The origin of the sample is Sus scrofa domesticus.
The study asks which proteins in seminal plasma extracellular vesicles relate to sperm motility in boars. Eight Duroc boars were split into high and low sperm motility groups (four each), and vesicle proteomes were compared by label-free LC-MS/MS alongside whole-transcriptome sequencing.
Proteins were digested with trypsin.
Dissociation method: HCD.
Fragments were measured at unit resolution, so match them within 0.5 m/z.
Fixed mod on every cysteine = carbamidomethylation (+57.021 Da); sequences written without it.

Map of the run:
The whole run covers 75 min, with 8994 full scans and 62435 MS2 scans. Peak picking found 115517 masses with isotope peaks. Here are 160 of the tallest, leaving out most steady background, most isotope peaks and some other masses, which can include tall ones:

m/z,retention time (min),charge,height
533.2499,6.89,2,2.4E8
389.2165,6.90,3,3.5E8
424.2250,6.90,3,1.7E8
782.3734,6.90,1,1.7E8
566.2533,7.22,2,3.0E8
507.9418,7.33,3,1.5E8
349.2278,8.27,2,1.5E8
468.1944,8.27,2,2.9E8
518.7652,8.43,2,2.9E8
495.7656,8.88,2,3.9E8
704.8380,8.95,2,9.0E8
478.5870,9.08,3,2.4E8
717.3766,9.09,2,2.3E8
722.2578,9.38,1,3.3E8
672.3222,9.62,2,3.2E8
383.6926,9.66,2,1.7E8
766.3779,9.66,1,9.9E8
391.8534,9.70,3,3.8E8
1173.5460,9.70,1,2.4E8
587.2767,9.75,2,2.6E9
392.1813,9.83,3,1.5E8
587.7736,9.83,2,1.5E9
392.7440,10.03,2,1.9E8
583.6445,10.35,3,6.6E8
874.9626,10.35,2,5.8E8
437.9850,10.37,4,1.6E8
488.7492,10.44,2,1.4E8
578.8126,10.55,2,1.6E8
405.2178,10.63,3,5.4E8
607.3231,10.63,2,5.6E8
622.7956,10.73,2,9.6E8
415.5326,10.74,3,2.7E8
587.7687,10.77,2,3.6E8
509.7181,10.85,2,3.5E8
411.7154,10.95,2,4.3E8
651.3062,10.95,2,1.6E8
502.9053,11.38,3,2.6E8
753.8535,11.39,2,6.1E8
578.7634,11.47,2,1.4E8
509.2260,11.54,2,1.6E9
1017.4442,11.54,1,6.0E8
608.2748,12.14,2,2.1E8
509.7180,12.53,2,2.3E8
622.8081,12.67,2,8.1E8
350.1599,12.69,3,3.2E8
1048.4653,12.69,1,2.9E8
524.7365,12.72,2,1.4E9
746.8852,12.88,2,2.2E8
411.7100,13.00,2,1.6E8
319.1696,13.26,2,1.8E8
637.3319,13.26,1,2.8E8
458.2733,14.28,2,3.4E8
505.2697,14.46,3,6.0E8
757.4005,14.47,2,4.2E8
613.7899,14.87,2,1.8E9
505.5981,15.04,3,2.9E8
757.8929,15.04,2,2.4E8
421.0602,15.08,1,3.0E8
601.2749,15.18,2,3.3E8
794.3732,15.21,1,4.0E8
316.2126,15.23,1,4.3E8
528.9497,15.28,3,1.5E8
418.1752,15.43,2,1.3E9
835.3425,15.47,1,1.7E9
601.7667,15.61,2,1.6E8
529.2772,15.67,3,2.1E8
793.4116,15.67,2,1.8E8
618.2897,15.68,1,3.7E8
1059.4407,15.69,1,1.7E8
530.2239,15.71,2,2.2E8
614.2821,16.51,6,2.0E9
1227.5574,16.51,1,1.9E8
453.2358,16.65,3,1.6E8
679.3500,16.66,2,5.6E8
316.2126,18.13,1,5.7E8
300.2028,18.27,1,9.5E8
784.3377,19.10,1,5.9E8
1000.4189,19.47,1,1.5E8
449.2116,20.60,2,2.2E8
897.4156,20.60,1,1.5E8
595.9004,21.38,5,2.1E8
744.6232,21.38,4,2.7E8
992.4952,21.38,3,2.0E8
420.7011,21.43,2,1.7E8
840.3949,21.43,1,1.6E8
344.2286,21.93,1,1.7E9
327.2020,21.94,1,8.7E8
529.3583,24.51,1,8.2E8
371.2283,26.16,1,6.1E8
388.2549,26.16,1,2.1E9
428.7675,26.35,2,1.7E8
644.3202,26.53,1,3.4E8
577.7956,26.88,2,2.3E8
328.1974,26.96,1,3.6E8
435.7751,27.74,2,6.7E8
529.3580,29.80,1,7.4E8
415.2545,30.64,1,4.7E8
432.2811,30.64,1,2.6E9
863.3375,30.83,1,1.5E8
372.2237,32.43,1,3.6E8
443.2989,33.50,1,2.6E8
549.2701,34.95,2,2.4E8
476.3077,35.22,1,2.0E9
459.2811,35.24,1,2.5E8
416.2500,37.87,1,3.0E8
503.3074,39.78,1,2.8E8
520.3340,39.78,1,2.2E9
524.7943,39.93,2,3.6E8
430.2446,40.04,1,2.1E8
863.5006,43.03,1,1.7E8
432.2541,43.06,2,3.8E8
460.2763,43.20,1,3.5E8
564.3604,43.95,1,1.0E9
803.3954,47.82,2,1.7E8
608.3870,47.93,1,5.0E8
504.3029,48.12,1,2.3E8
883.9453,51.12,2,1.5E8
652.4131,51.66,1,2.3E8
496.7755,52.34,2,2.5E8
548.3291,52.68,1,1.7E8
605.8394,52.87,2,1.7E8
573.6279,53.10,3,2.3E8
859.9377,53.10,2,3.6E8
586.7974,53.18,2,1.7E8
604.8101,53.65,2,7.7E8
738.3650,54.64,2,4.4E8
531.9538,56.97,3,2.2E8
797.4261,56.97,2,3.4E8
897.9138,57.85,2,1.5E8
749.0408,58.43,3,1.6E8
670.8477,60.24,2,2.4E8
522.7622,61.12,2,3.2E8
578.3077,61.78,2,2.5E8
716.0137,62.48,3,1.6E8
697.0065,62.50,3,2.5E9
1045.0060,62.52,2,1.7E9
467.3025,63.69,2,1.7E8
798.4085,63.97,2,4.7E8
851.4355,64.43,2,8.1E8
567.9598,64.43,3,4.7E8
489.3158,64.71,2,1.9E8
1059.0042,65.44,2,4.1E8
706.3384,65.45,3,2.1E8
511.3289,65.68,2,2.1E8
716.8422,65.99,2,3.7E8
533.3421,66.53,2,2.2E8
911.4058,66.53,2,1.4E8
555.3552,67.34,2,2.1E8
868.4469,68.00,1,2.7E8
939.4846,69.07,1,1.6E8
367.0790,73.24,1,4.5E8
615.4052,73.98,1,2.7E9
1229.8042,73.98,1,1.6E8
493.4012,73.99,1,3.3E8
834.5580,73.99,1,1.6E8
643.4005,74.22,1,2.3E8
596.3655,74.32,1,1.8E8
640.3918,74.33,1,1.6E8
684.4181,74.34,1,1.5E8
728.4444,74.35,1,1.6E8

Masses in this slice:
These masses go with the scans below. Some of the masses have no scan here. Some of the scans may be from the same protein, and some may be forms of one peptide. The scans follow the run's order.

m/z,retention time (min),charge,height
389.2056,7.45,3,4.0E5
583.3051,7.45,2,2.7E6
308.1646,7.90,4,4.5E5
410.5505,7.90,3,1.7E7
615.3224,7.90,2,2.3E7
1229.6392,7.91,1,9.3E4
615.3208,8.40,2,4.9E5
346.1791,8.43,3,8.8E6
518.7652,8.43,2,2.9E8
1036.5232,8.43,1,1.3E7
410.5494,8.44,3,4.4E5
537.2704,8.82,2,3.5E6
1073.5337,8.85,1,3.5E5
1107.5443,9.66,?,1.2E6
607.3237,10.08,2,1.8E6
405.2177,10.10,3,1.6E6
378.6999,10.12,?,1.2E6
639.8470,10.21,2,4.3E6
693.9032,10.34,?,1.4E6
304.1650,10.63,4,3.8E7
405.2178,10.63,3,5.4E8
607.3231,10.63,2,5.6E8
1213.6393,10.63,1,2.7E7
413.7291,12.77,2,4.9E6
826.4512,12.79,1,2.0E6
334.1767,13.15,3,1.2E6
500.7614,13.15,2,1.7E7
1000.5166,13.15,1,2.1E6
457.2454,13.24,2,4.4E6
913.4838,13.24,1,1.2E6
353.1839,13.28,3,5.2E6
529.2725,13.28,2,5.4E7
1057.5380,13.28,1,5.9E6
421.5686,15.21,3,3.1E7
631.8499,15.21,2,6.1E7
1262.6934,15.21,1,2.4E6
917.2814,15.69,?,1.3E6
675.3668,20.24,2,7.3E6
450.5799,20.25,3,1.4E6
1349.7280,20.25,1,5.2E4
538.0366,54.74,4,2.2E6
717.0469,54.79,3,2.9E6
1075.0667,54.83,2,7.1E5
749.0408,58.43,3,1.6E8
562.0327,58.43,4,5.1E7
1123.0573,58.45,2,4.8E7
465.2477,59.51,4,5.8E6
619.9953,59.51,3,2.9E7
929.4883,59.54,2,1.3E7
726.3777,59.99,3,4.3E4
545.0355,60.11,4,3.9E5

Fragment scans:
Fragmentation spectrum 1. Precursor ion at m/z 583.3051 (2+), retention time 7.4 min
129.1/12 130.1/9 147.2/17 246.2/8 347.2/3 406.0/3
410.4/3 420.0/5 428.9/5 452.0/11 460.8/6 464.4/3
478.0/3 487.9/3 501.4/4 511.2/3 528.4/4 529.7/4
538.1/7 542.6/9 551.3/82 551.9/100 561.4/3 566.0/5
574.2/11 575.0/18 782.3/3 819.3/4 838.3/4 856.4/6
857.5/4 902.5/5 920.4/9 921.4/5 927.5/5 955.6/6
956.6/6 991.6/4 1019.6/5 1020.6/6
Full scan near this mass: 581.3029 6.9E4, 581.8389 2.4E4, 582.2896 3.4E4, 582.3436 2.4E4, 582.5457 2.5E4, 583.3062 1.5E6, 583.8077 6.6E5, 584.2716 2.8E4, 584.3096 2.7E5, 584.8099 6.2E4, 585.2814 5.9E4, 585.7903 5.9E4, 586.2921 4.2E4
Sequence: LNRGSSGM(+15.99)TVK (0.99)
Fragment annotation:
y1-H2O	129.1
y1	147.2
y2	246.2
y3	347.2
b9-H2O²⁺	452.0
b5	528.4
y5	551.3
parent-H2O²⁺	574.2
parent-NH3²⁺	575.0
y8	782.3
b8	819.3
b9-H2O	902.5
b9	920.4
a10	991.6
b10	1019.6

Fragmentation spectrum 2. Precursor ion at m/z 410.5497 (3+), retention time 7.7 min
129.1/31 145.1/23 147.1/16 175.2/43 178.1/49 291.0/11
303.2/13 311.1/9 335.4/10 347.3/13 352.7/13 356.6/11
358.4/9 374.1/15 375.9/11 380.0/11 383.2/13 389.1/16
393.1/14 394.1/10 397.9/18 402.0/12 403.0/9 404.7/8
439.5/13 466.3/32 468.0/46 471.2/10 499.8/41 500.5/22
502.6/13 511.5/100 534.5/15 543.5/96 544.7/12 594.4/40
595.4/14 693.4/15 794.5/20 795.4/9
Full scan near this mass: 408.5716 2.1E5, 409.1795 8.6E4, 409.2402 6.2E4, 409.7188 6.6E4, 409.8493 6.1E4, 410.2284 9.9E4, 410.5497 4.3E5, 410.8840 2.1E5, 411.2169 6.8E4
Sequence: GSSGM(+15.99)TVKYKR (0.99)
Fragment annotation:
b2	145.1
y1	175.2
y2	303.2
y5²⁺	347.3
y6²⁺	397.9
parent-H2O³⁺	404.7
y3	466.3
y7²⁺	471.2
y8²⁺	499.8
y9-H2O²⁺	534.5
y9²⁺	543.5
y4	594.4
y4+i	595.4
y5	693.4
y6	794.5
y6+i	795.4

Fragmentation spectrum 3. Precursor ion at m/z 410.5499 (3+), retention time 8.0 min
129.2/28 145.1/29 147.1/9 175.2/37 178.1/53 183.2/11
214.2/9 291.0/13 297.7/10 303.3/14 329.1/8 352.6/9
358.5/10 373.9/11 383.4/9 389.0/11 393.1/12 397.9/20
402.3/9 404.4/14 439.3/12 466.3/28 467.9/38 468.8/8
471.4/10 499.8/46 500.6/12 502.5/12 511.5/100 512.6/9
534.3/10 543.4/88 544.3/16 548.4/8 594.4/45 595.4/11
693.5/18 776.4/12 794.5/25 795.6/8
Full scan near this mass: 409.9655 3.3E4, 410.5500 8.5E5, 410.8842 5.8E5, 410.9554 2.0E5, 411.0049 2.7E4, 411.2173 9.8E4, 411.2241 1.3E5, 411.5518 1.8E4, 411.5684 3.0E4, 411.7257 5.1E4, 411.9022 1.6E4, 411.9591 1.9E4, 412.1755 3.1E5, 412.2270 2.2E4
The same precursor as scan 2 and at about the same time. Shared peaks include that scan's y3, y4, y5, y6, y6²⁺, y7²⁺, y8²⁺ and y9²⁺.
Sequence: GSSGM(+15.99)TVKYKR (0.99)
Fragment annotation:
b2	145.1
y1	175.2
b3-H2O	214.2
y4²⁺	297.7
y2	303.3
b8-H2O²⁺	373.9
y6²⁺	397.9
y3	466.3
y7²⁺	471.4
y8²⁺	499.8
y9²⁺	543.4
y4	594.4
y4+i	595.4
y5	693.5
y6	794.5
y6+i	795.6

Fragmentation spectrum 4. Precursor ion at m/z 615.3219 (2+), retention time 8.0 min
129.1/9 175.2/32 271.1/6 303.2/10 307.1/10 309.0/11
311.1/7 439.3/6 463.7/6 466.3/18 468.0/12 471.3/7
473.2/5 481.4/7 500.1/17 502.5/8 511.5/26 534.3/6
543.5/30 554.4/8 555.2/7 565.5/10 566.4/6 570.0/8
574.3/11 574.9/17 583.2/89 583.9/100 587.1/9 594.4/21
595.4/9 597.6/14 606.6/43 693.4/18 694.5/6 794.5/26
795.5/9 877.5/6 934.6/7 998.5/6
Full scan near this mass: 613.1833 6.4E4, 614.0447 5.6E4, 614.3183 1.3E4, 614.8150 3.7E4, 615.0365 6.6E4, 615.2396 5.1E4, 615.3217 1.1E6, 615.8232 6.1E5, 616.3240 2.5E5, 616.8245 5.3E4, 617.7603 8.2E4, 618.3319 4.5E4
The same neutral mass as scan 3, in a different charge state and at about the same time. The peaks in common include scan 3's y2, y3, y4, y5, y6, y7²⁺, y8²⁺ and y9²⁺.
Sequence: GSSGM(+15.99)TVKYKR (0.99)
Fragment annotation:
y1	175.2
b4-H2O	271.1
y2	303.2
y3	466.3
y7²⁺	471.3
y8²⁺	500.1
y9-H2O²⁺	534.3
y9²⁺	543.5
y10²⁺	587.1
y4	594.4
y4+i	595.4
parent-H2O²⁺	606.6
y5	693.4
y5+i	694.5
y6	794.5
y6+i	795.5
y8	998.5

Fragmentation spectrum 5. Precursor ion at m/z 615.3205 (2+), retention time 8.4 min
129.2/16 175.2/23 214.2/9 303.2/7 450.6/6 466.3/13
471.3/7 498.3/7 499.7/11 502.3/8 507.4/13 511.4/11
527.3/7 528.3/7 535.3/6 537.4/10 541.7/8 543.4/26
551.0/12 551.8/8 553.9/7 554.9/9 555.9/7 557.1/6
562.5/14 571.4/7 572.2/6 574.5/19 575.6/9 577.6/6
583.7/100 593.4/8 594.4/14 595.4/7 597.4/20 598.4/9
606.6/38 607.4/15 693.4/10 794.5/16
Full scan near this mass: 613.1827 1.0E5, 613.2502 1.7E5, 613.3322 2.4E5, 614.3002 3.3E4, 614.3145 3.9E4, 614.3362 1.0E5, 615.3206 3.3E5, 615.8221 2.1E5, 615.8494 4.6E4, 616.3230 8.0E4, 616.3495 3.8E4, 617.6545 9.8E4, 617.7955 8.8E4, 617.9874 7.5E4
Same neutral mass as scan 2, in a different charge state. Shared peaks include scan 2's y1, y2, y3, y4, y5, y6, y7²⁺ and y9²⁺.
Sequence: GSSGM(+15.99)TVKYKR (0.99)
Fragment annotation:
y1	175.2
b3-H2O	214.2
y2	303.2
y3	466.3
y7²⁺	471.3
b6	537.4
y9²⁺	543.4
y4	594.4
y4+i	595.4
parent-H2O²⁺	606.6
y5	693.4
y6	794.5

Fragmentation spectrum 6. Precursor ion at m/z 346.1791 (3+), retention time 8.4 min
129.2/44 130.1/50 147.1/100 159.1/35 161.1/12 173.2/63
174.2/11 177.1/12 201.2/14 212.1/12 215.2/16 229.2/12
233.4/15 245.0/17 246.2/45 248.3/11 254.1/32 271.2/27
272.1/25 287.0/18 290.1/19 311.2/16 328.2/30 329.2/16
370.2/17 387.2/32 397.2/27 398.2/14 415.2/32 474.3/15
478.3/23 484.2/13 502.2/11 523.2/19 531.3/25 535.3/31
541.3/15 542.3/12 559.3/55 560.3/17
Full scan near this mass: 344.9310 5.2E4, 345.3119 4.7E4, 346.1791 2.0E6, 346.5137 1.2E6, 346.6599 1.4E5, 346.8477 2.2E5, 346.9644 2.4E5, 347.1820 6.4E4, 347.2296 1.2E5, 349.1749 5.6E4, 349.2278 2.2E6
Sequence: NRGSSGMTVK (0.99)
Fragment annotation:
y1-H2O	129.2
y1	147.1
y2-NH3	229.2
y2	246.2
b2-NH3	254.1
b2	271.2
b3	328.2
b8-H2O²⁺ or a4	387.2
b4-H2O	397.2
b4	415.2
y4	478.3
b5-H2O	484.2
b5	502.2
y5	535.3
b6-H2O	541.3
b6	559.3
b6+i	560.3

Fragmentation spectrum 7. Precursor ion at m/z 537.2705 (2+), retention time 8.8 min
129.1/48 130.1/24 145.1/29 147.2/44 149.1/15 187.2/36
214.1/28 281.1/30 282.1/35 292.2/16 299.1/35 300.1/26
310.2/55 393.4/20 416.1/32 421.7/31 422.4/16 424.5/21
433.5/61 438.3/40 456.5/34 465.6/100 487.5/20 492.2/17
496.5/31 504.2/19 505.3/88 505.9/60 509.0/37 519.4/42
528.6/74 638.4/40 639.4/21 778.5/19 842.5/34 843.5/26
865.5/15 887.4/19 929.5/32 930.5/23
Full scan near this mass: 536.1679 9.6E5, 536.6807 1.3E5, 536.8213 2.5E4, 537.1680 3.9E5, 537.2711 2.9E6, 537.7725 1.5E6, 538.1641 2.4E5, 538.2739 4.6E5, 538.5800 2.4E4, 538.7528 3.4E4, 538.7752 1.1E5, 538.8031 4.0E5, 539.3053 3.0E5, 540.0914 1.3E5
Compared with scan 5, this peptide measures about 156.10 Da lighter. Moved by the same mass, divided by the ion's charge: scan 5's y2 to 147.2 (y1 here), y3 to 310.2 (y2 here), y4 to 438.3 (y3 here), y6 to 638.4 (y5 here), y7²⁺ to 393.4 (y6²⁺ here).
Sequence: GSSGM(+15.99)TVKYK (0.99)
Fragment annotation:
y1-H2O	129.1
b2	145.1
y1	147.2
b3-H2O	214.1
y2-H2O	292.2
y2	310.2
y6²⁺	393.4
y7²⁺	421.7
y3	438.3
y8²⁺	465.6
y9²⁺	509.0
y4-H2O	519.4
parent-H2O²⁺	528.6
y5	638.4
y5+i	639.4
y7	842.5
y8	929.5
y8+i	930.5

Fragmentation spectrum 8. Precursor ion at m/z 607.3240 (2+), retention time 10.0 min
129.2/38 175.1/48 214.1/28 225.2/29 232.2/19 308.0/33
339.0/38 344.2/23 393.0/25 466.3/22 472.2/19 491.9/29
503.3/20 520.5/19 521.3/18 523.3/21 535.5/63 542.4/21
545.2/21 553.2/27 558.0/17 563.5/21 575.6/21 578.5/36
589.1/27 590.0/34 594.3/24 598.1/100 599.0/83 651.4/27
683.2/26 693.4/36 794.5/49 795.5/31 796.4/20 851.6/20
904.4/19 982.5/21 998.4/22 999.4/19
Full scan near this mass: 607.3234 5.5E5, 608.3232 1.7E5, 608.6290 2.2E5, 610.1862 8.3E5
Against scan 5, the neutral mass is about 15.99 Da lighter. The peaks in common include scan 5's y1, y3, y4, y5 and y6. Moved by the same mass, divided by the ion's charge: that scan's y9²⁺ to 535.5.
Sequence: GSSGMTVKYKR (0.99)
Fragment annotation:
y1	175.1
b3-H2O	214.1
b3	232.2
y3	466.3
y8²⁺	491.9
b10²⁺	520.5
y9²⁺	535.5
y4	594.3
parent-H2O²⁺	598.1
y5	693.4
y6	794.5
y6+i	795.5
y8	982.5

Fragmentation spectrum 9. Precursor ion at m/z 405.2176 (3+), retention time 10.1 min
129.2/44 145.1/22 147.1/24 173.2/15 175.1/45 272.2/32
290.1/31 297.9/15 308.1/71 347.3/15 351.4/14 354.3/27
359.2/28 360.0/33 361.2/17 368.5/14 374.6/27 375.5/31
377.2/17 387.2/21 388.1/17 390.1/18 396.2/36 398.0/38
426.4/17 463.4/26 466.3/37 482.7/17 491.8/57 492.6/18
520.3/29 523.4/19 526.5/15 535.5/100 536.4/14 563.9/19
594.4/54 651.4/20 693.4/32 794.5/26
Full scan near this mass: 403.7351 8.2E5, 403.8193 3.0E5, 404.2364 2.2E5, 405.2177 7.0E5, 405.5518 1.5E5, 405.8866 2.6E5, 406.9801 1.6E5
The same neutral mass as scan 8, at another charge and at about the same time. Recurring here: scan 8's b10²⁺, y1, y3, y4, y5, y6, y8²⁺ and y9²⁺.
Sequence: GSSGMTVKYKR (0.99)
Fragment annotation:
b2	145.1
y1	175.1
y4²⁺	297.9
y5²⁺	347.3
b8²⁺	374.6
y6²⁺	398.0
y7²⁺	463.4
y3	466.3
y8-H2O²⁺	482.7
y8²⁺	491.8
b10²⁺	520.3
y9-H2O²⁺	526.5
y9²⁺	535.5
y4	594.4
y5	693.4
y6	794.5

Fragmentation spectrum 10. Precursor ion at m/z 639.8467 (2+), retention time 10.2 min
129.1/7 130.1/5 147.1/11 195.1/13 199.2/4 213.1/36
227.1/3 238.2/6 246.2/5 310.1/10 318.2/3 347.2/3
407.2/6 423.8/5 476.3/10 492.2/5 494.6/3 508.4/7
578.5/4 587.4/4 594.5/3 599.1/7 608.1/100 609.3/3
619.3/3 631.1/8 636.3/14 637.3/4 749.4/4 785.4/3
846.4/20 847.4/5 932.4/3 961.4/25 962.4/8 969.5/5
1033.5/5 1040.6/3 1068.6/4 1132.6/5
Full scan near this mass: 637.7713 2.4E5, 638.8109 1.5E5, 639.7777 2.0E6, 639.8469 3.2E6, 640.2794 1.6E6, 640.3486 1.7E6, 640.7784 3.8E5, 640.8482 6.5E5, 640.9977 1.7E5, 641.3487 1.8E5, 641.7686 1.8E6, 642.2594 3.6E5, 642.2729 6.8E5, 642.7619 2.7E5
Compared with scan 1, this peptide measures about 113.08 Da heavier. Shared peaks include scan 1's y1, y2 and y3. Shifted by that mass: scan 1's b8 to 932.4 (b9 here), b9 to 1033.5 (b10 here), b10 to 1132.6 (b11 here).
Sequence: ILNRGSSGM(+15.99)TVK (0.90)
Fragment annotation:
y1-H2O	129.1
y1	147.1
a2	199.2
b2	227.1
y2	246.2
y3	347.2
y4-H2O	476.3
parent-H2O²⁺	631.1
b8	785.4
b9	932.4
b10	1033.5
b11	1132.6

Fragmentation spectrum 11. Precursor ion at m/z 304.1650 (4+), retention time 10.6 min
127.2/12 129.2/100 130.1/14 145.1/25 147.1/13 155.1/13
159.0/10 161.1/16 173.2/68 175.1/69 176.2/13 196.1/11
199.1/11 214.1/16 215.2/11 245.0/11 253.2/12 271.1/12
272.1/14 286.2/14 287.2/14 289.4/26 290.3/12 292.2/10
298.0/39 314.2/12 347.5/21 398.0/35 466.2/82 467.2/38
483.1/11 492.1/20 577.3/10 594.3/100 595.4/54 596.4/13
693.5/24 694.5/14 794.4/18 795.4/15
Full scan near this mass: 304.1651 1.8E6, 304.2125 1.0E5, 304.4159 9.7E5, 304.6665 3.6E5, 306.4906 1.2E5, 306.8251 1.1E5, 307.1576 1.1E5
The same neutral mass as scan 9, in a different charge state and at about the same time. The peaks in common include scan 9's y1, y3, y4, y4²⁺, y5, y6, y6²⁺ and y8²⁺.
Sequence: GSSGMTVKYKR (0.99)
Fragment annotation:
b2-H2O	127.2
b2	145.1
y1	175.1
b3-H2O	214.1
b4-H2O	271.1
y2-NH3	286.2
y4²⁺	298.0
y5²⁺ or b10³⁺	347.5
y6²⁺	398.0
y3	466.2
y8²⁺	492.1
y4-NH3	577.3
y4	594.3
y5	693.5
y5+i	694.5
y6	794.4

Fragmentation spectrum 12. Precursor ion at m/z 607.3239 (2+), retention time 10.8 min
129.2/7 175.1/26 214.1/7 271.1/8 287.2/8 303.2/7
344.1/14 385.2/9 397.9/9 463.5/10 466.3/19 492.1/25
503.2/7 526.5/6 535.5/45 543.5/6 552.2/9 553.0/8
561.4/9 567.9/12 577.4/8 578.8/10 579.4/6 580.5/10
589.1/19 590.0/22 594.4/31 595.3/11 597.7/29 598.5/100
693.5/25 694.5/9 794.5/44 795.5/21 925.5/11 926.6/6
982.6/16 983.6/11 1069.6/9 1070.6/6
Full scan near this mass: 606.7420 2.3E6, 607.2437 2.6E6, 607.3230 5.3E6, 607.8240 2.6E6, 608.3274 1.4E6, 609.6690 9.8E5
The same precursor as scan 8. Recurring here: that scan's y1, y3, y4, y5, y6, y8, y8²⁺ and y9²⁺.
Sequence: GSSGMTVKYKR (0.99)
Fragment annotation:
y1	175.1
b3-H2O	214.1
b4-H2O	271.1
y2	303.2
y6²⁺	397.9
y7²⁺	463.5
y3	466.3
y8²⁺	492.1
b6-H2O	503.2
y9-H2O²⁺	526.5
y9²⁺	535.5
y4-NH3	577.4
y10²⁺	578.8
y4	594.4
y4+i	595.3
parent-H2O²⁺	598.5
y5	693.5
y5+i	694.5
y6	794.5
y6+i	795.5
y7	925.5
y7+i	926.6
y8	982.6
y8+i	983.6
y9	1069.6
y9+i	1070.6

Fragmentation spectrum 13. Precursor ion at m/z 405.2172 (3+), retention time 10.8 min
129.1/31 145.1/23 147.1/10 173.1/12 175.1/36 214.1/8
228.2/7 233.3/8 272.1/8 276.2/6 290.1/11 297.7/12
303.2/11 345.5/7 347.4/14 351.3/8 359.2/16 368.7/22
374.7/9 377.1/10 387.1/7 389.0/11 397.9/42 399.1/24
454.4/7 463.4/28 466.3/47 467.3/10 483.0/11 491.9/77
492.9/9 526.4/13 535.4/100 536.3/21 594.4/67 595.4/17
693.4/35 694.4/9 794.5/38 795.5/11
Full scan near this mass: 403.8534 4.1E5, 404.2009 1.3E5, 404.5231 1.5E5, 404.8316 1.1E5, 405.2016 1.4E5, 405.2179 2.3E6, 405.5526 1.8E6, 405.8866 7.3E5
The same neutral mass as scan 11, at another charge and at about the same time. The peaks in common include that scan's y1, y3, y4, y4²⁺, y5, y6, y6²⁺ and y8²⁺.
Sequence: GSSGMTVKYKR (0.99)
Fragment annotation:
b2	145.1
y1	175.1
b3-H2O	214.1
b4-NH3	272.1
y4²⁺	297.7
y2	303.2
y5²⁺	347.4
b8²⁺	374.7
y6-H2O²⁺	389.0
y6²⁺	397.9
y7-H2O²⁺	454.4
y7²⁺	463.4
y3	466.3
y3+i	467.3
y8-H2O²⁺	483.0
y8²⁺	491.9
y9-H2O²⁺	526.4
y9²⁺	535.4
y4	594.4
y4+i	595.4
y5	693.4
y5+i	694.4
y6	794.5
y6+i	795.5

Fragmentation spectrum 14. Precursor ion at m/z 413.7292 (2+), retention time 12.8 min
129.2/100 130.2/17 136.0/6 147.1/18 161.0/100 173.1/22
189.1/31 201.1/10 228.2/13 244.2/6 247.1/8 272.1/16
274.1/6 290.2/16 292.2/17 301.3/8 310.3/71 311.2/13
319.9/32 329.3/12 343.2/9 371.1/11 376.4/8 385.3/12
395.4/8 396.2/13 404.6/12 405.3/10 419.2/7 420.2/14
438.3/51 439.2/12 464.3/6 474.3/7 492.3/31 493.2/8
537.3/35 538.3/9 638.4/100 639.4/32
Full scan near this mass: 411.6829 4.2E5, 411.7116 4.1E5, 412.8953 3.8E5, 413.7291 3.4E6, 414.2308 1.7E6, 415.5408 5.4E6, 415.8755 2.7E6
Against scan 7, this peptide measures about 247.08 Da lighter. The peaks in common include scan 7's y1, y2, y3 and y5. Moved by the same mass, divided by the ion's charge: that scan's y9²⁺ to 385.3 (y6²⁺ here).
Sequence: GMTVKYK (0.99)
Fragment annotation:
y1-H2O	129.2
immonium Y	136.0
y1	147.1
a2	161.0
b2	189.1
b3-H2O	272.1
b3	290.2
y2-H2O	292.2
y2	310.3
y5²⁺	319.9
b4-H2O	371.1
y6-H2O²⁺	376.4
y6²⁺	385.3
parent-H2O²⁺	404.6
y3-H2O	420.2
y3	438.3
y3+i	439.2
y4	537.3
y4+i	538.3
y5	638.4
y5+i	639.4

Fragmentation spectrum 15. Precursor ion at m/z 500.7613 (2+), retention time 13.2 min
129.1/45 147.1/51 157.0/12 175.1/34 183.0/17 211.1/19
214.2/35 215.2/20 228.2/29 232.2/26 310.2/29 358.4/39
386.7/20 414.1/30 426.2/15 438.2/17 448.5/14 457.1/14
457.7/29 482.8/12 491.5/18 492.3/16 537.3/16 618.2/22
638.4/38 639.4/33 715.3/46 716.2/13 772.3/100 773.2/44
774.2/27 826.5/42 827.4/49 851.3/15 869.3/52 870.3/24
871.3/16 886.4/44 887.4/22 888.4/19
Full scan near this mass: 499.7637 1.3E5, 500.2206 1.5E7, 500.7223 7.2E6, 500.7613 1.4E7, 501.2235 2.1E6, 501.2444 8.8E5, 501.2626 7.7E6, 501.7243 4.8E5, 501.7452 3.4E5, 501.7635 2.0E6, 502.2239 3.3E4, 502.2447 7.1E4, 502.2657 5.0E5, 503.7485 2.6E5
Compared with scan 14, this peptide measures about 174.06 Da heavier. Shared peaks include that scan's y2, y3, y4 and y5.
Sequence: SSGMTVKYK (0.99)
Fragment annotation:
y1-H2O	129.1
y1 or a2	147.1
b2-H2O	157.0
b2	175.1
b3-H2O	214.2
b3	232.2
y2	310.2
y3	438.2
y8²⁺	457.7
y4	537.3
y5	638.4
y7	826.5

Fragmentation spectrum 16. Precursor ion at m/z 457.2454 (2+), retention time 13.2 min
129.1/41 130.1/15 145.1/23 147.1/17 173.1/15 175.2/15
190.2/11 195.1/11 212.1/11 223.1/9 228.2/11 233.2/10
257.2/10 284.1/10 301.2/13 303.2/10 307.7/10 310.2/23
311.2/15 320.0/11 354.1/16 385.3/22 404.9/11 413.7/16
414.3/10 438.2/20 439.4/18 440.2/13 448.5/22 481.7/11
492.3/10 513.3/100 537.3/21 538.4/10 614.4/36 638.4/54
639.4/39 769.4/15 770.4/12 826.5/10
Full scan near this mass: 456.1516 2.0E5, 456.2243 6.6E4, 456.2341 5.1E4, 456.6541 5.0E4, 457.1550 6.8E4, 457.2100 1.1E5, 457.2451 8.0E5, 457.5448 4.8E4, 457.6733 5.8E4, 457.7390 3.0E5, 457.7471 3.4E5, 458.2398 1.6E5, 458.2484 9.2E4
Relative to scan 15, the neutral mass is about 87.03 Da lighter. Recurring here: that scan's y2, y3, y4, y5 and y7. Moved by the same mass: that scan's b3 to 145.1 (b2 here).
Sequence: SGMTVKYK (0.99)
Fragment annotation:
y1-H2O	129.1
b2	145.1
y1	147.1
y2	310.2
y6²⁺	385.3
y3	438.2
parent-H2O²⁺	448.5
y4	537.3
y4+i	538.4
y5	638.4
y6	769.4
y7	826.5

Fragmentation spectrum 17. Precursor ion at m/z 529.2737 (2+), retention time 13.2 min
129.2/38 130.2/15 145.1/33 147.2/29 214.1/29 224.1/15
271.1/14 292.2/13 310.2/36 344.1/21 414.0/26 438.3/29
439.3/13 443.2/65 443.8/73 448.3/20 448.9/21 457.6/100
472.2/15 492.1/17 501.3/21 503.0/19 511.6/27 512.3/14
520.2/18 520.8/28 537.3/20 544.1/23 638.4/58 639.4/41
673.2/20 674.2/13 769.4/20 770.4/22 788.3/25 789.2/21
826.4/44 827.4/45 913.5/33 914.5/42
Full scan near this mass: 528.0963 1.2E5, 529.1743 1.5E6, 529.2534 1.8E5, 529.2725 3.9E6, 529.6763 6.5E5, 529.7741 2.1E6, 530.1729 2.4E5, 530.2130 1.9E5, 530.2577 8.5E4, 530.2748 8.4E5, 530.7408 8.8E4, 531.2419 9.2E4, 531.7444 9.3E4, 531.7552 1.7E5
Compared with scan 7, this peptide measures about 15.99 Da lighter. Recurring here: scan 7's b2, y1, y2, y3 and y5. Shifted by that mass, divided by the ion's charge: that scan's y7 to 826.4, y7²⁺ to 414.0, y8 to 913.5, y8²⁺ to 457.6.
Sequence: GSSGMTVKYK (0.99)
Fragment annotation:
y1-H2O	129.2
b2	145.1
y1	147.2
b3-H2O	214.1
b4-H2O	271.1
y2-H2O	292.2
y2	310.2
y7²⁺	414.0
y3	438.3
y8²⁺	457.6
parent-H2O²⁺	520.2
y4	537.3
y5	638.4
y6	769.4
y7	826.4
y8	913.5

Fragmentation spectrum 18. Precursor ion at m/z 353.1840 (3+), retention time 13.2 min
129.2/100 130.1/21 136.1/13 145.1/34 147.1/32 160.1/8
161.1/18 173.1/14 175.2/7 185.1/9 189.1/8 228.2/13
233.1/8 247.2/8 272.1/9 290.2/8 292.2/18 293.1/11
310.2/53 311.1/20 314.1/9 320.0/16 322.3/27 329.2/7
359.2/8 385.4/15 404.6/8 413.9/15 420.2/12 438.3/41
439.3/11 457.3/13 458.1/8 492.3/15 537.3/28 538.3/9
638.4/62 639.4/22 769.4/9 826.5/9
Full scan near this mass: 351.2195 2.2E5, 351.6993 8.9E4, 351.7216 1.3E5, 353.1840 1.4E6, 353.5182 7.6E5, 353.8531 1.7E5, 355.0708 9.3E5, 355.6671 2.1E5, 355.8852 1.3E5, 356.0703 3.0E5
The same neutral mass as scan 17, at another charge and at about the same time. Shared peaks include that scan's y2, y3, y4, y5, y6, y7, y7²⁺ and y8²⁺.
Sequence: GSSGMTVKYK (0.99)
Fragment annotation:
y1-H2O	129.2
immonium Y	136.1
b2	145.1
y1	147.1
y2-H2O	292.2
y2	310.2
y5²⁺	320.0
y6²⁺	385.4
y7²⁺	413.9
b5 or y3-H2O	420.2
y3	438.3
y3+i	439.3
y8²⁺	457.3
y4	537.3
y4+i	538.3
y5	638.4
y5+i	639.4
y6	769.4
y7	826.5

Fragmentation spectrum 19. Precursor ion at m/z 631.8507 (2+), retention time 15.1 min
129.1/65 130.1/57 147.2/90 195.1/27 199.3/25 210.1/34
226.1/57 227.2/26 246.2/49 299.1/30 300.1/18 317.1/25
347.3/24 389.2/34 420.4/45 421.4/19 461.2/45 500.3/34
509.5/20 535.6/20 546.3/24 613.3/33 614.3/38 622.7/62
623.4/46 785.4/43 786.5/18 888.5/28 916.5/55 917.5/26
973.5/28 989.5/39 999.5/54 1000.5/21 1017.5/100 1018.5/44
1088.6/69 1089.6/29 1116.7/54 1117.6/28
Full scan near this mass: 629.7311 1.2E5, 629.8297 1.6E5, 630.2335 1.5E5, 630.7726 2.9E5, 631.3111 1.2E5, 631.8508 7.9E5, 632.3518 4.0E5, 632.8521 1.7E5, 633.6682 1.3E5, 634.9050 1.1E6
Compared with scan 10, this peptide measures about 15.99 Da lighter. The peaks in common include that scan's b2, b8, y1, y2 and y3. Shifted by that mass: that scan's b9 to 916.5, b10 to 1017.5, b11 to 1116.7.
Sequence: ILNRGSSGMTVK (0.99)
Fragment annotation:
y1-H2O	129.1
y1	147.2
a2	199.3
b2	227.2
y2	246.2
y3	347.3
b10²⁺	509.5
parent-H2O²⁺	622.7
b8	785.4
b8+i	786.5
a9	888.5
b9	916.5
b9+i	917.5
b10-H2O	999.5
b10	1017.5
b10+i	1018.5
b11	1116.7
b11+i	1117.6

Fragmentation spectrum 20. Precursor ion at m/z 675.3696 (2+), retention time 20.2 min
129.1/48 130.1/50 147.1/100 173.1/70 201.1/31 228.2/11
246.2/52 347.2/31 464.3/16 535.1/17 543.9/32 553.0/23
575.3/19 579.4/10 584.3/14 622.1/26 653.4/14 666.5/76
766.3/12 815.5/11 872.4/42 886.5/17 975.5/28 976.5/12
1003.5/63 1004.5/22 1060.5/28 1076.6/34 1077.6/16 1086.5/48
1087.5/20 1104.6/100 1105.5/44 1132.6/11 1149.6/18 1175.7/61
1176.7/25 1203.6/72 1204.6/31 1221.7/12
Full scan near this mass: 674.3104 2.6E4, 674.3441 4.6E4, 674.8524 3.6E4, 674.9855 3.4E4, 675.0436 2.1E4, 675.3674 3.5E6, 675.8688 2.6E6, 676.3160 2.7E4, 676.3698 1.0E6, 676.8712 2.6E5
Compared with scan 19, the neutral mass is about 87.04 Da heavier. Recurring here: that scan's y1, y2 and y3. Shifted by that mass, divided by the ion's charge: scan 19's b8 to 872.4 (b9 here), b9 to 1003.5 (b10 here), b10 to 1104.6 (b11 here), b10²⁺ to 553.0 (b11²⁺ here), b11 to 1203.6 (b12 here).
Sequence: SILNRGSSGMTVK (0.99)
Fragment annotation:
y1-H2O	129.1
y1-NH3	130.1
y1	147.1
a2	173.1
b2	201.1
y2-H2O	228.2
y2	246.2
y3	347.2
b11²⁺	553.0
y11²⁺	575.3
b5	584.3
parent-H2O²⁺	666.5
y8	766.3
b8	815.5
b9	872.4
a10	975.5
b10	1003.5
b10+i	1004.5
b11-H2O	1086.5
b11	1104.6
b11+i	1105.5
y11-NH3	1132.6
y11	1149.6
b12	1203.6
b12+i	1204.6

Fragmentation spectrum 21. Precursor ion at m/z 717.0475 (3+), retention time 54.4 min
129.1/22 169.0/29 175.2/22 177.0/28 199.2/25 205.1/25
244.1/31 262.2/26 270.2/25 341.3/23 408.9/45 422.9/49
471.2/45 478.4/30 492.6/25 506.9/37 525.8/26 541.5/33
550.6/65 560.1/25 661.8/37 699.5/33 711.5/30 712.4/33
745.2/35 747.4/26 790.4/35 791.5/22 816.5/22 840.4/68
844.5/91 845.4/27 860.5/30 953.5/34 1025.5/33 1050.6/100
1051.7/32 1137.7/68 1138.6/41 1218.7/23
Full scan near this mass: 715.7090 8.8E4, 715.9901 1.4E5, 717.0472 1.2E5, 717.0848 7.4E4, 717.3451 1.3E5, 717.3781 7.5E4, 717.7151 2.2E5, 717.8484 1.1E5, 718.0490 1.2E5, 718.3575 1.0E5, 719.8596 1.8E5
Sequence: YKRDSGHPASPYEIIFLR (0.90)
Fragment annotation:
y1	175.2
y2-H2O	270.2
b7²⁺	422.9
b8²⁺	471.2
b9²⁺	506.9
y8²⁺	525.8
b10-H2O²⁺	541.5
b10²⁺	550.6
b13²⁺	745.2
y6	790.4
y6+i	791.5
a7	816.5
b7	844.5
b7+i	845.4
y7	953.5
y8	1050.6
y8+i	1051.7
y9	1137.7
y9+i	1138.6

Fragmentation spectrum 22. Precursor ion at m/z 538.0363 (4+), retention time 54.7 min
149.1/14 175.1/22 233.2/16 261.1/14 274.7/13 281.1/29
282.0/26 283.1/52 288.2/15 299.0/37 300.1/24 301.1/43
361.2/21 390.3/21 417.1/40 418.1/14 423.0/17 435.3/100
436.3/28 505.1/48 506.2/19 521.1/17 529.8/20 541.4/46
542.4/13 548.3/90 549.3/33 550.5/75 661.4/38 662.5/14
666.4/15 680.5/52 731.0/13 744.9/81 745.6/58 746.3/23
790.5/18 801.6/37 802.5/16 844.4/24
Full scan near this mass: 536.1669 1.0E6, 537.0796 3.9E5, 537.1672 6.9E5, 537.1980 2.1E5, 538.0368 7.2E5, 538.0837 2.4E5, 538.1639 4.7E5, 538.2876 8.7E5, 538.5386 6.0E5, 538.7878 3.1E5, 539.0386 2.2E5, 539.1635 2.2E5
The same neutral mass as scan 21, in a different charge state and at about the same time. The peaks in common include that scan's b7, b7²⁺, b10²⁺, b13²⁺, y1 and y6.
Sequence: YKRDSGHPASPYEIIFLR (0.99)
Fragment annotation:
y1	175.1
y4²⁺	274.7
y2	288.2
b7²⁺	423.0
y3	435.3
y3+i	436.3
y14³⁺	529.8
b10-H2O²⁺	541.4
y4	548.3
y4+i	549.3
b10²⁺	550.5
y5	661.4
y5+i	662.5
b12²⁺	680.5
b13²⁺	744.9
y6	790.5
b14²⁺	801.6
b7	844.4

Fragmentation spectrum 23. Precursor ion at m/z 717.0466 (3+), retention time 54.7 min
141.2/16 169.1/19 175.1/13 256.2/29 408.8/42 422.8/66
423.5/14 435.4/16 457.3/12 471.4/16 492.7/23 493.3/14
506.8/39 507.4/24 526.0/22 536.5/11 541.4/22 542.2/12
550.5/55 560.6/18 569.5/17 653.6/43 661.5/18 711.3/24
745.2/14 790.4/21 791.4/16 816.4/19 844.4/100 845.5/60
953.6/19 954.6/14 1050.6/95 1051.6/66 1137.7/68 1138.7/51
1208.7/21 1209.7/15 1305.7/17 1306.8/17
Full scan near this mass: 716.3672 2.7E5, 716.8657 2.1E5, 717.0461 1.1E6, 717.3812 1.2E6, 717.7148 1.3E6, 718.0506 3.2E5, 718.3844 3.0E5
Same neutral mass as scan 22, at another charge and at about the same time. Recurring here: scan 22's b7, b7²⁺, b10²⁺, b13²⁺, y1, y3, y5 and y6.
Sequence: YKRDSGHPASPYEIIFLR (0.99)
Fragment annotation:
y1	175.1
b7²⁺	422.8
y3	435.4
b8²⁺	471.4
b9²⁺	506.8
y8²⁺	526.0
b10-H2O²⁺	541.4
b10²⁺	550.5
y9-H2O²⁺	560.6
y9²⁺	569.5
y11²⁺	653.6
y5	661.5
parent-H2O³⁺	711.3
b13²⁺	745.2
y6	790.4
b7	844.4
b7+i	845.5
y7	953.6
y7+i	954.6
y8	1050.6
y8+i	1051.6
y9	1137.7
y9+i	1138.7
y10	1208.7
y10+i	1209.7
y11	1305.7
y11+i	1306.8

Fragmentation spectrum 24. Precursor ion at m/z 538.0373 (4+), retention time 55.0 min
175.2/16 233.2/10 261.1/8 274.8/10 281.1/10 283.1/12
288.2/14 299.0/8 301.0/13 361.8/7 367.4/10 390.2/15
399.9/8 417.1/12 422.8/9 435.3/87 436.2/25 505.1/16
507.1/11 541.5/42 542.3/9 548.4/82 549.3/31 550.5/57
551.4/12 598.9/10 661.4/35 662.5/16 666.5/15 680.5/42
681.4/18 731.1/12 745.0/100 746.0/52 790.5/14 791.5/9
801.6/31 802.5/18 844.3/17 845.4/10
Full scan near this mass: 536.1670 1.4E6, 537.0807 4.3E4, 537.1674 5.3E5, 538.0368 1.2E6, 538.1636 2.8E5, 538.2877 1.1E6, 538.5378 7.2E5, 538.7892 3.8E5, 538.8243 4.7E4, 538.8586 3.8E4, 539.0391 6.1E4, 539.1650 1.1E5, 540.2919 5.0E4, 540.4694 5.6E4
Same neutral mass as scan 21, in a different charge state. Shared peaks include scan 21's b7, b7²⁺, b9²⁺, b10²⁺, b13²⁺, y1 and y6.
Sequence: YKRDSGHPASPYEIIFLR (0.99)
Fragment annotation:
y1	175.2
y4²⁺	274.8
y2	288.2
b10³⁺	367.4
b11³⁺	399.9
b7²⁺	422.8
y3	435.3
y3+i	436.2
b9²⁺	507.1
b10-H2O²⁺	541.5
y4	548.4
y4+i	549.3
b10²⁺	550.5
b11²⁺	598.9
y5	661.4
y5+i	662.5
b12²⁺	680.5
b13²⁺	745.0
y6	790.5
y6+i	791.5
b14²⁺	801.6
b7	844.3
b7+i	845.4

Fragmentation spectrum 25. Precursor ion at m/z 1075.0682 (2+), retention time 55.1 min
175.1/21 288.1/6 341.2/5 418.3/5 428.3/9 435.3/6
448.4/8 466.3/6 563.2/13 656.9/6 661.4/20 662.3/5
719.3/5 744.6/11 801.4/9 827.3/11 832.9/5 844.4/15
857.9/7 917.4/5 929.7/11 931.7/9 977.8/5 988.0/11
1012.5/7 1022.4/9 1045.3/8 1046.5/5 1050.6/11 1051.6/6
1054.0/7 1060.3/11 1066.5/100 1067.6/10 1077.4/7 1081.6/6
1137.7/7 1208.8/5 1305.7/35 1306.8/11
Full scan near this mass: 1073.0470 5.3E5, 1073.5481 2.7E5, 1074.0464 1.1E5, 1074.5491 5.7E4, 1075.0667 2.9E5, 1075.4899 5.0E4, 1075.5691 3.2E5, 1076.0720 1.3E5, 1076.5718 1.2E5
Same neutral mass as scan 21, at another charge. Recurring here: scan 21's b7, y1, y8 and y9.
Sequence: YKRDSGHPASPYEIIFLR (0.99)
Fragment annotation:
y1	175.1
y2	288.1
y3-NH3	418.3
y3	435.3
b3	448.4
b4	563.2
y5	661.4
y5+i	662.3
b14²⁺	801.4
b7-NH3	827.3
b7	844.4
b15²⁺	857.9
y16²⁺	929.7
b16²⁺	931.7
b17²⁺	988.0
b9	1012.5
y8	1050.6
y8+i	1051.6
parent-H2O²⁺	1066.5
b10-H2O	1081.6
y9	1137.7
y10	1208.8
y11	1305.7
y11+i	1306.8

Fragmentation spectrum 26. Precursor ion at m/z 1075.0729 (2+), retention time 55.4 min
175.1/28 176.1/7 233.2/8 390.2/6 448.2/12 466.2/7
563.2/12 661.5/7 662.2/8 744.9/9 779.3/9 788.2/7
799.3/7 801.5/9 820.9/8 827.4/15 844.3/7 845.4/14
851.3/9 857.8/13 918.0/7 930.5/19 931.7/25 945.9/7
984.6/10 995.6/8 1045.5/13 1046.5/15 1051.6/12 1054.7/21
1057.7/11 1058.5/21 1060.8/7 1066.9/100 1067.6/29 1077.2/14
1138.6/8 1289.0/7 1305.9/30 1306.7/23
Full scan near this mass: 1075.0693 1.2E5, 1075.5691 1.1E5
Same precursor as scan 25 and at about the same time. Recurring here: that scan's b3, b4, b7, b14²⁺, b16²⁺, y1, y5 and y11.
Sequence: YKRDSGHPASPYEIIFLR (0.90)
Fragment annotation:
y1	175.1
b3	448.2
b4	563.2
y5	661.5
b13²⁺	744.9
b14²⁺	801.5
b7-NH3	827.4
b7	844.3
y15²⁺	851.3
b16²⁺	931.7
y17-H2O²⁺ or a9	984.6
parent-NH3²⁺	1066.9
y11	1305.9
y11+i	1306.7

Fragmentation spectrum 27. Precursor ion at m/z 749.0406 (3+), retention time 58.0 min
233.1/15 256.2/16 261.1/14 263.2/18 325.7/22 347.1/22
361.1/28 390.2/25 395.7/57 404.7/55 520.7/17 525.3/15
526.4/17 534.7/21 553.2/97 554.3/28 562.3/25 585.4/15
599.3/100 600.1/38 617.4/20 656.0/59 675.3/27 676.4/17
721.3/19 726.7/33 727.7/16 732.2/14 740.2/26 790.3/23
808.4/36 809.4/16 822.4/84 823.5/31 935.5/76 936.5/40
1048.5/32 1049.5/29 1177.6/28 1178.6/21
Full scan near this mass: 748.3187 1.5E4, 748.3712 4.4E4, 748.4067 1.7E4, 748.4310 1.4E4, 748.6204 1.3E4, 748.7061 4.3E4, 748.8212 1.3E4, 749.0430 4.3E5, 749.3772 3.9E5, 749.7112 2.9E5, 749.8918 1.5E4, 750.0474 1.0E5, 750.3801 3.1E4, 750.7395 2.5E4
Sequence: RDSGHPASPYEIIFLRDSQG (0.99)
Fragment annotation:
b6²⁺	325.7
b7²⁺	361.1
b8²⁺	404.7
y9²⁺ or a5	525.3
b10²⁺	534.7
b5	553.2
b5+i	554.3
y5	562.3
b11²⁺	599.3
b12²⁺	656.0
y6	675.3
b7	721.3
b8	808.4
b8+i	809.4
y7	822.4
y7+i	823.5
y8	935.5
y8+i	936.5
y9	1048.5
y10	1177.6
y10+i	1178.6

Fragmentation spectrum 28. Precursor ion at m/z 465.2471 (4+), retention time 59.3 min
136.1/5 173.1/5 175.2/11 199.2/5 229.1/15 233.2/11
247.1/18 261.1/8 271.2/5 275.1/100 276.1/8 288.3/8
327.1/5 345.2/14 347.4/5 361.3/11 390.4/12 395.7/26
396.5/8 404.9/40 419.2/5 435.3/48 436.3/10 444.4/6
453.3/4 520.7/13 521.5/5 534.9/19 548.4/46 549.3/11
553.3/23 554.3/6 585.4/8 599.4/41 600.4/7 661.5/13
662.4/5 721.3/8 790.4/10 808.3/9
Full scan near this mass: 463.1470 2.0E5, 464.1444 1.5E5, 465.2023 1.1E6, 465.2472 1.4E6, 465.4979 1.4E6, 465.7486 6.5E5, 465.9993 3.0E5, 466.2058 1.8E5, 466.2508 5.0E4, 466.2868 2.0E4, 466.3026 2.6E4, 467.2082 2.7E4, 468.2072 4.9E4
Relative to scan 22, the neutral mass is about 291.16 Da lighter. The peaks in common include scan 22's y1, y2, y3, y4, y4²⁺, y5 and y6. Shifted by that mass, divided by the ion's charge: scan 22's b7 to 553.3 (b5 here), b10²⁺ to 404.9 (b8²⁺ here), b12²⁺ to 534.9 (b10²⁺ here), b13²⁺ to 599.4 (b11²⁺ here).
Sequence: RDSGHPASPYEIIFLR (0.99)
Fragment annotation:
immonium Y	136.1
y1	175.2
y2-NH3	271.2
y4²⁺	275.1
y2	288.3
b7²⁺	361.3
b8-H2O²⁺ or y6²⁺	395.7
b8²⁺	404.9
y3	435.3
y3+i	436.3
b9-H2O²⁺	444.4
b9²⁺	453.3
b10²⁺	534.9
y4	548.4
y4+i	549.3
b5	553.3
b5+i	554.3
b11²⁺	599.4
y5	661.5
y5+i	662.4
b7	721.3
y6	790.4
b8	808.3

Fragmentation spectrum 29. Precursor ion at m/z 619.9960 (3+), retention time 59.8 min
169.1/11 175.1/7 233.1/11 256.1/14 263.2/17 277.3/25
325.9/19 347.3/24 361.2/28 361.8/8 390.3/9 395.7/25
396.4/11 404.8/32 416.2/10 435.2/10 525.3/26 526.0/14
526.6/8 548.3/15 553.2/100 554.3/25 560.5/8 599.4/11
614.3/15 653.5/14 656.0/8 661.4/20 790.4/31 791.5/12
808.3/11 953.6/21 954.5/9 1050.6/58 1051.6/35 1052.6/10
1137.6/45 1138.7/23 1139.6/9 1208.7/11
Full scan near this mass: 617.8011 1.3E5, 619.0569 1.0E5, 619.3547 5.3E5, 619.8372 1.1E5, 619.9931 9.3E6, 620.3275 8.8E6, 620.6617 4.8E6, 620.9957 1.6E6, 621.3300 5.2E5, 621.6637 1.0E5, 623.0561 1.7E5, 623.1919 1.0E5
The same neutral mass as scan 28, at another charge and at about the same time. The peaks in common include that scan's b8, b8²⁺, b11²⁺, y1, y3, y4, y5 and y6.
Sequence: RDSGHPASPYEIIFLR (0.99)
Fragment annotation:
y1	175.1
b5²⁺	277.3
b6²⁺	325.9
b7²⁺	361.2
b8-H2O²⁺ or y6²⁺	395.7
b8²⁺	404.8
b4	416.2
y3	435.2
a5	525.3
y8²⁺	526.0
y4	548.3
b5	553.2
b5+i	554.3
y9-H2O²⁺	560.5
b11²⁺	599.4
parent-H2O³⁺	614.3
y11²⁺	653.5
b12²⁺	656.0
y5	661.4
y6	790.4
y6+i	791.5
b8	808.3
y7	953.6
y7+i	954.5
y8	1050.6
y8+i	1051.6
y9	1137.6
y9+i	1138.7
y10	1208.7

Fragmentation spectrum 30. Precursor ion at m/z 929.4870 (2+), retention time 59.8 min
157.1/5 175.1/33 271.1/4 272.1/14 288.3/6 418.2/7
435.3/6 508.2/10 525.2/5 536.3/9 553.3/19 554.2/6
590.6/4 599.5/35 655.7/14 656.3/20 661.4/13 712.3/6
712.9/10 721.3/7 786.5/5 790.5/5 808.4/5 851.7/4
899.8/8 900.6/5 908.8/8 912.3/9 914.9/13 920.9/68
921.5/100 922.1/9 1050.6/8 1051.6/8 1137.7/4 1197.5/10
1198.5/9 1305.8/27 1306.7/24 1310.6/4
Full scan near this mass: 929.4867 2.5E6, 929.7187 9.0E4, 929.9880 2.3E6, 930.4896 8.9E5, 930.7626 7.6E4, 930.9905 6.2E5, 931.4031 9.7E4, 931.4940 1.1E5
The same neutral mass as scan 28, at another charge and at about the same time. Recurring here: that scan's b7, b8, b11²⁺, y1, y2, y3, y5 and y6.
Sequence: RDSGHPASPYEIIFLR (0.99)
Fragment annotation:
y1-H2O	157.1
y1	175.1
y2-NH3	271.1
b2	272.1
y2	288.3
y3-NH3	418.2
y3	435.3
a5	525.2
b5-NH3	536.3
b5	553.3
b5+i	554.2
b11²⁺	599.5
y5	661.4
b7	721.3
y6	790.5
b8	808.4
y15²⁺	851.7
parent-H2O²⁺	920.9
y8	1050.6
y9	1137.7
b11	1197.5
y11	1305.8
y11+i	1306.7
b12	1310.6

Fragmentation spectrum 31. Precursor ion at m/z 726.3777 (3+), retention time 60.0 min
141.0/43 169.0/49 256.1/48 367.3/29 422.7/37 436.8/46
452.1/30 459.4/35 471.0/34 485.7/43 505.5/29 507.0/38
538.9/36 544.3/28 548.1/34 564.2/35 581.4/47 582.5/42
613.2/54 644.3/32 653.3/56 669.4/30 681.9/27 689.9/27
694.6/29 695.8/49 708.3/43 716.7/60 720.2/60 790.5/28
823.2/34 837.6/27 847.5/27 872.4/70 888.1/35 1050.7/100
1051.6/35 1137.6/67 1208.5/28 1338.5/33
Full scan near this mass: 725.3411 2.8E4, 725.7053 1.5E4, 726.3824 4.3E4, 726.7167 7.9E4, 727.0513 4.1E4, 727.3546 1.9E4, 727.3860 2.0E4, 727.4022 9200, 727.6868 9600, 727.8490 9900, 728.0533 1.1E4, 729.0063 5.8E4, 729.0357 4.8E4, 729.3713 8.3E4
Sequence: (+27.99)-YKRDSGHPASPYEIIFLR (0.20); else YKRDS(+27.99)GHPASPYEIIFLR (0.05); else anything else (0.75)
Same sequence; the site is what is uncertain.
Fragment annotation (best match):
b7²⁺	436.8
b14³⁺	544.3
y4	548.1
b10²⁺	564.2
b11²⁺	613.2
y11²⁺	653.3
b12²⁺	694.6
y6	790.5
b7	872.4
y8	1050.7
y8+i	1051.6
y9	1137.6
y10	1208.5

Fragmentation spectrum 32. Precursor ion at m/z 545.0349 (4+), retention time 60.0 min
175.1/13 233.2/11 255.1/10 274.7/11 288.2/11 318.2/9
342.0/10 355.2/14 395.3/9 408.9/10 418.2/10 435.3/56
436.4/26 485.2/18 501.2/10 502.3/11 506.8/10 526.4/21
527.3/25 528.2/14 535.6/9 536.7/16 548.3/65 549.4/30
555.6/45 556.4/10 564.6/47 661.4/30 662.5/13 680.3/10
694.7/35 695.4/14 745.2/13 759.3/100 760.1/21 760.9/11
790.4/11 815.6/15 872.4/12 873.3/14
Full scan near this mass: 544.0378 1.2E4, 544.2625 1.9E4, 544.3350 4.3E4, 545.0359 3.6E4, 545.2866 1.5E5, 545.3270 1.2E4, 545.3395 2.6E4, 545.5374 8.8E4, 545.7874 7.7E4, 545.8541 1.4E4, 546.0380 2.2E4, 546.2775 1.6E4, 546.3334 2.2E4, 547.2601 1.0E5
Against scan 26, the neutral mass is about 27.98 Da heavier. Recurring here: that scan's y1 and y5. Shifted by that mass, divided by the ion's charge: scan 26's b7 to 872.4, b13²⁺ to 759.3, b14²⁺ to 815.6.
Sequence: (+27.99)-YKRDSGHPASPYEIIFLR (0.70); else YKRDS(+27.99)GHPASPYEIIFLR (0.05); else anything else (0.25)
Same sequence; the site is what is uncertain.
Fragment annotation (best match):
y1	175.1
y4²⁺	274.7
y2	288.2
y3	435.3
b8²⁺	485.2
y4	548.3
y4+i	549.4
b10²⁺	564.6
y5	661.4
y5+i	662.5
b12²⁺	694.7
b13²⁺	759.3
y6	790.4
b14²⁺	815.6
b7	872.4

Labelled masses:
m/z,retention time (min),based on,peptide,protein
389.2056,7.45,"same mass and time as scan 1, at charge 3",LNRGSSGM(+15.99)TVK,Major seminal plasma glycoprotein PSP-I (P35495)
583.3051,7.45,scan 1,LNRGSSGM(+15.99)TVK,Major seminal plasma glycoprotein PSP-I (P35495)
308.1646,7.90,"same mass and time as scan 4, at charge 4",GSSGM(+15.99)TVKYKR,Major seminal plasma glycoprotein PSP-I (P35495)
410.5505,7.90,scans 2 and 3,GSSGM(+15.99)TVKYKR,Major seminal plasma glycoprotein PSP-I (P35495)
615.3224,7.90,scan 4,GSSGM(+15.99)TVKYKR,Major seminal plasma glycoprotein PSP-I (P35495)
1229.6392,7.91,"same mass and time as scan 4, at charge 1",GSSGM(+15.99)TVKYKR,Major seminal plasma glycoprotein PSP-I (P35495)
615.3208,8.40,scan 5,GSSGM(+15.99)TVKYKR,Major seminal plasma glycoprotein PSP-I (P35495)
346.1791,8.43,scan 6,NRGSSGMTVK,Major seminal plasma glycoprotein PSP-I (P35495)
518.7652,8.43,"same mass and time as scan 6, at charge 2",NRGSSGMTVK,Major seminal plasma glycoprotein PSP-I (P35495)
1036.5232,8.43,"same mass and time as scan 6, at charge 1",NRGSSGMTVK,Major seminal plasma glycoprotein PSP-I (P35495)
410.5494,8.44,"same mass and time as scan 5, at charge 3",GSSGM(+15.99)TVKYKR,Major seminal plasma glycoprotein PSP-I (P35495)
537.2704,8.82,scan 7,GSSGM(+15.99)TVKYK,Major seminal plasma glycoprotein PSP-I (P35495)
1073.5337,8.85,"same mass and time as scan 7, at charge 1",GSSGM(+15.99)TVKYK,Major seminal plasma glycoprotein PSP-I (P35495)
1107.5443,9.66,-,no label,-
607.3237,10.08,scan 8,GSSGMTVKYKR,Major seminal plasma glycoprotein PSP-I (P35495)
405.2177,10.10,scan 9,GSSGMTVKYKR,Major seminal plasma glycoprotein PSP-I (P35495)
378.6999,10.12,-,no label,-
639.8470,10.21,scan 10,ILNRGSSGM(+15.99)TVK,Major seminal plasma glycoprotein PSP-I (P35495)
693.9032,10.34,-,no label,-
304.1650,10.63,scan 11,GSSGMTVKYKR,Major seminal plasma glycoprotein PSP-I (P35495)
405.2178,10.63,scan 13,GSSGMTVKYKR,Major seminal plasma glycoprotein PSP-I (P35495)
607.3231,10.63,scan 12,GSSGMTVKYKR,Major seminal plasma glycoprotein PSP-I (P35495)
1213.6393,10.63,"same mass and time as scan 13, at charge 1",GSSGMTVKYKR,Major seminal plasma glycoprotein PSP-I (P35495)
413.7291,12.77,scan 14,GMTVKYK,Major seminal plasma glycoprotein PSP-I (P35495)
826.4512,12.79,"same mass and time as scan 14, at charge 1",GMTVKYK,Major seminal plasma glycoprotein PSP-I (P35495)
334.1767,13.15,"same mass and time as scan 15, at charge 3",SSGMTVKYK,Major seminal plasma glycoprotein PSP-I (P35495)
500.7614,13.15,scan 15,SSGMTVKYK,Major seminal plasma glycoprotein PSP-I (P35495)
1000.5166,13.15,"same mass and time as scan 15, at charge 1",SSGMTVKYK,Major seminal plasma glycoprotein PSP-I (P35495)
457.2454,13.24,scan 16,SGMTVKYK,Major seminal plasma glycoprotein PSP-I (P35495)
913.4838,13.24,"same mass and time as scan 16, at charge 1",SGMTVKYK,Major seminal plasma glycoprotein PSP-I (P35495)
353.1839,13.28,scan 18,GSSGMTVKYK,Major seminal plasma glycoprotein PSP-I (P35495)
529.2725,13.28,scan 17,GSSGMTVKYK,Major seminal plasma glycoprotein PSP-I (P35495)
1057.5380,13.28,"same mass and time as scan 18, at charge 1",GSSGMTVKYK,Major seminal plasma glycoprotein PSP-I (P35495)
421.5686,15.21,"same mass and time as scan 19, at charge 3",ILNRGSSGMTVK,Major seminal plasma glycoprotein PSP-I (P35495)
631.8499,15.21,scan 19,ILNRGSSGMTVK,Major seminal plasma glycoprotein PSP-I (P35495)
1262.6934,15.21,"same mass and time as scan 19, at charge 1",ILNRGSSGMTVK,Major seminal plasma glycoprotein PSP-I (P35495)
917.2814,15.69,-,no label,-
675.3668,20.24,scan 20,SILNRGSSGMTVK,Major seminal plasma glycoprotein PSP-I (P35495)
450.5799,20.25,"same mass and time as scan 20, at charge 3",SILNRGSSGMTVK,Major seminal plasma glycoprotein PSP-I (P35495)
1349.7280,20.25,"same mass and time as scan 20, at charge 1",SILNRGSSGMTVK,Major seminal plasma glycoprotein PSP-I (P35495)
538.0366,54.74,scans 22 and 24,YKRDSGHPASPYEIIFLR,Major seminal plasma glycoprotein PSP-I (P35495)
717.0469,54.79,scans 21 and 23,YKRDSGHPASPYEIIFLR,Major seminal plasma glycoprotein PSP-I (P35495)
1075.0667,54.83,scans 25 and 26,YKRDSGHPASPYEIIFLR,Major seminal plasma glycoprotein PSP-I (P35495)
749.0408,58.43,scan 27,RDSGHPASPYEIIFLRDSQG,Major seminal plasma glycoprotein PSP-I (P35495)
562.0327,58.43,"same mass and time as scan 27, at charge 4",RDSGHPASPYEIIFLRDSQG,Major seminal plasma glycoprotein PSP-I (P35495)
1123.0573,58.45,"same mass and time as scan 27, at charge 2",RDSGHPASPYEIIFLRDSQG,Major seminal plasma glycoprotein PSP-I (P35495)
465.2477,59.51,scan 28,RDSGHPASPYEIIFLR,Major seminal plasma glycoprotein PSP-I (P35495)
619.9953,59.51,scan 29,RDSGHPASPYEIIFLR,Major seminal plasma glycoprotein PSP-I (P35495)
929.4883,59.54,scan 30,RDSGHPASPYEIIFLR,Major seminal plasma glycoprotein PSP-I (P35495)
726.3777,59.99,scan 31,(+27.99)-YKRDSGHPASPYEIIFLR (only a guess),"Major seminal plasma glycoprotein PSP-I (P35495), if the peptide is right"
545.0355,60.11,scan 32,(+27.99)-YKRDSGHPASPYEIIFLR (uncertain),"Major seminal plasma glycoprotein PSP-I (P35495), if the peptide is right"

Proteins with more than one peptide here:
- Scans 1, 2, 3, 4, 5, 6, 7, 8, 9, 10, 11, 12, 13, 14, 15, 16, 17, 18, 19, 20, 21, 22, 23, 24, 25, 26, 27, 28, 29 and 30: 12 peptides of Major seminal plasma glycoprotein PSP-I (P35495). These scans cover residues 99-133 of its 133 residues. Scans 31 and 32 may belong here too.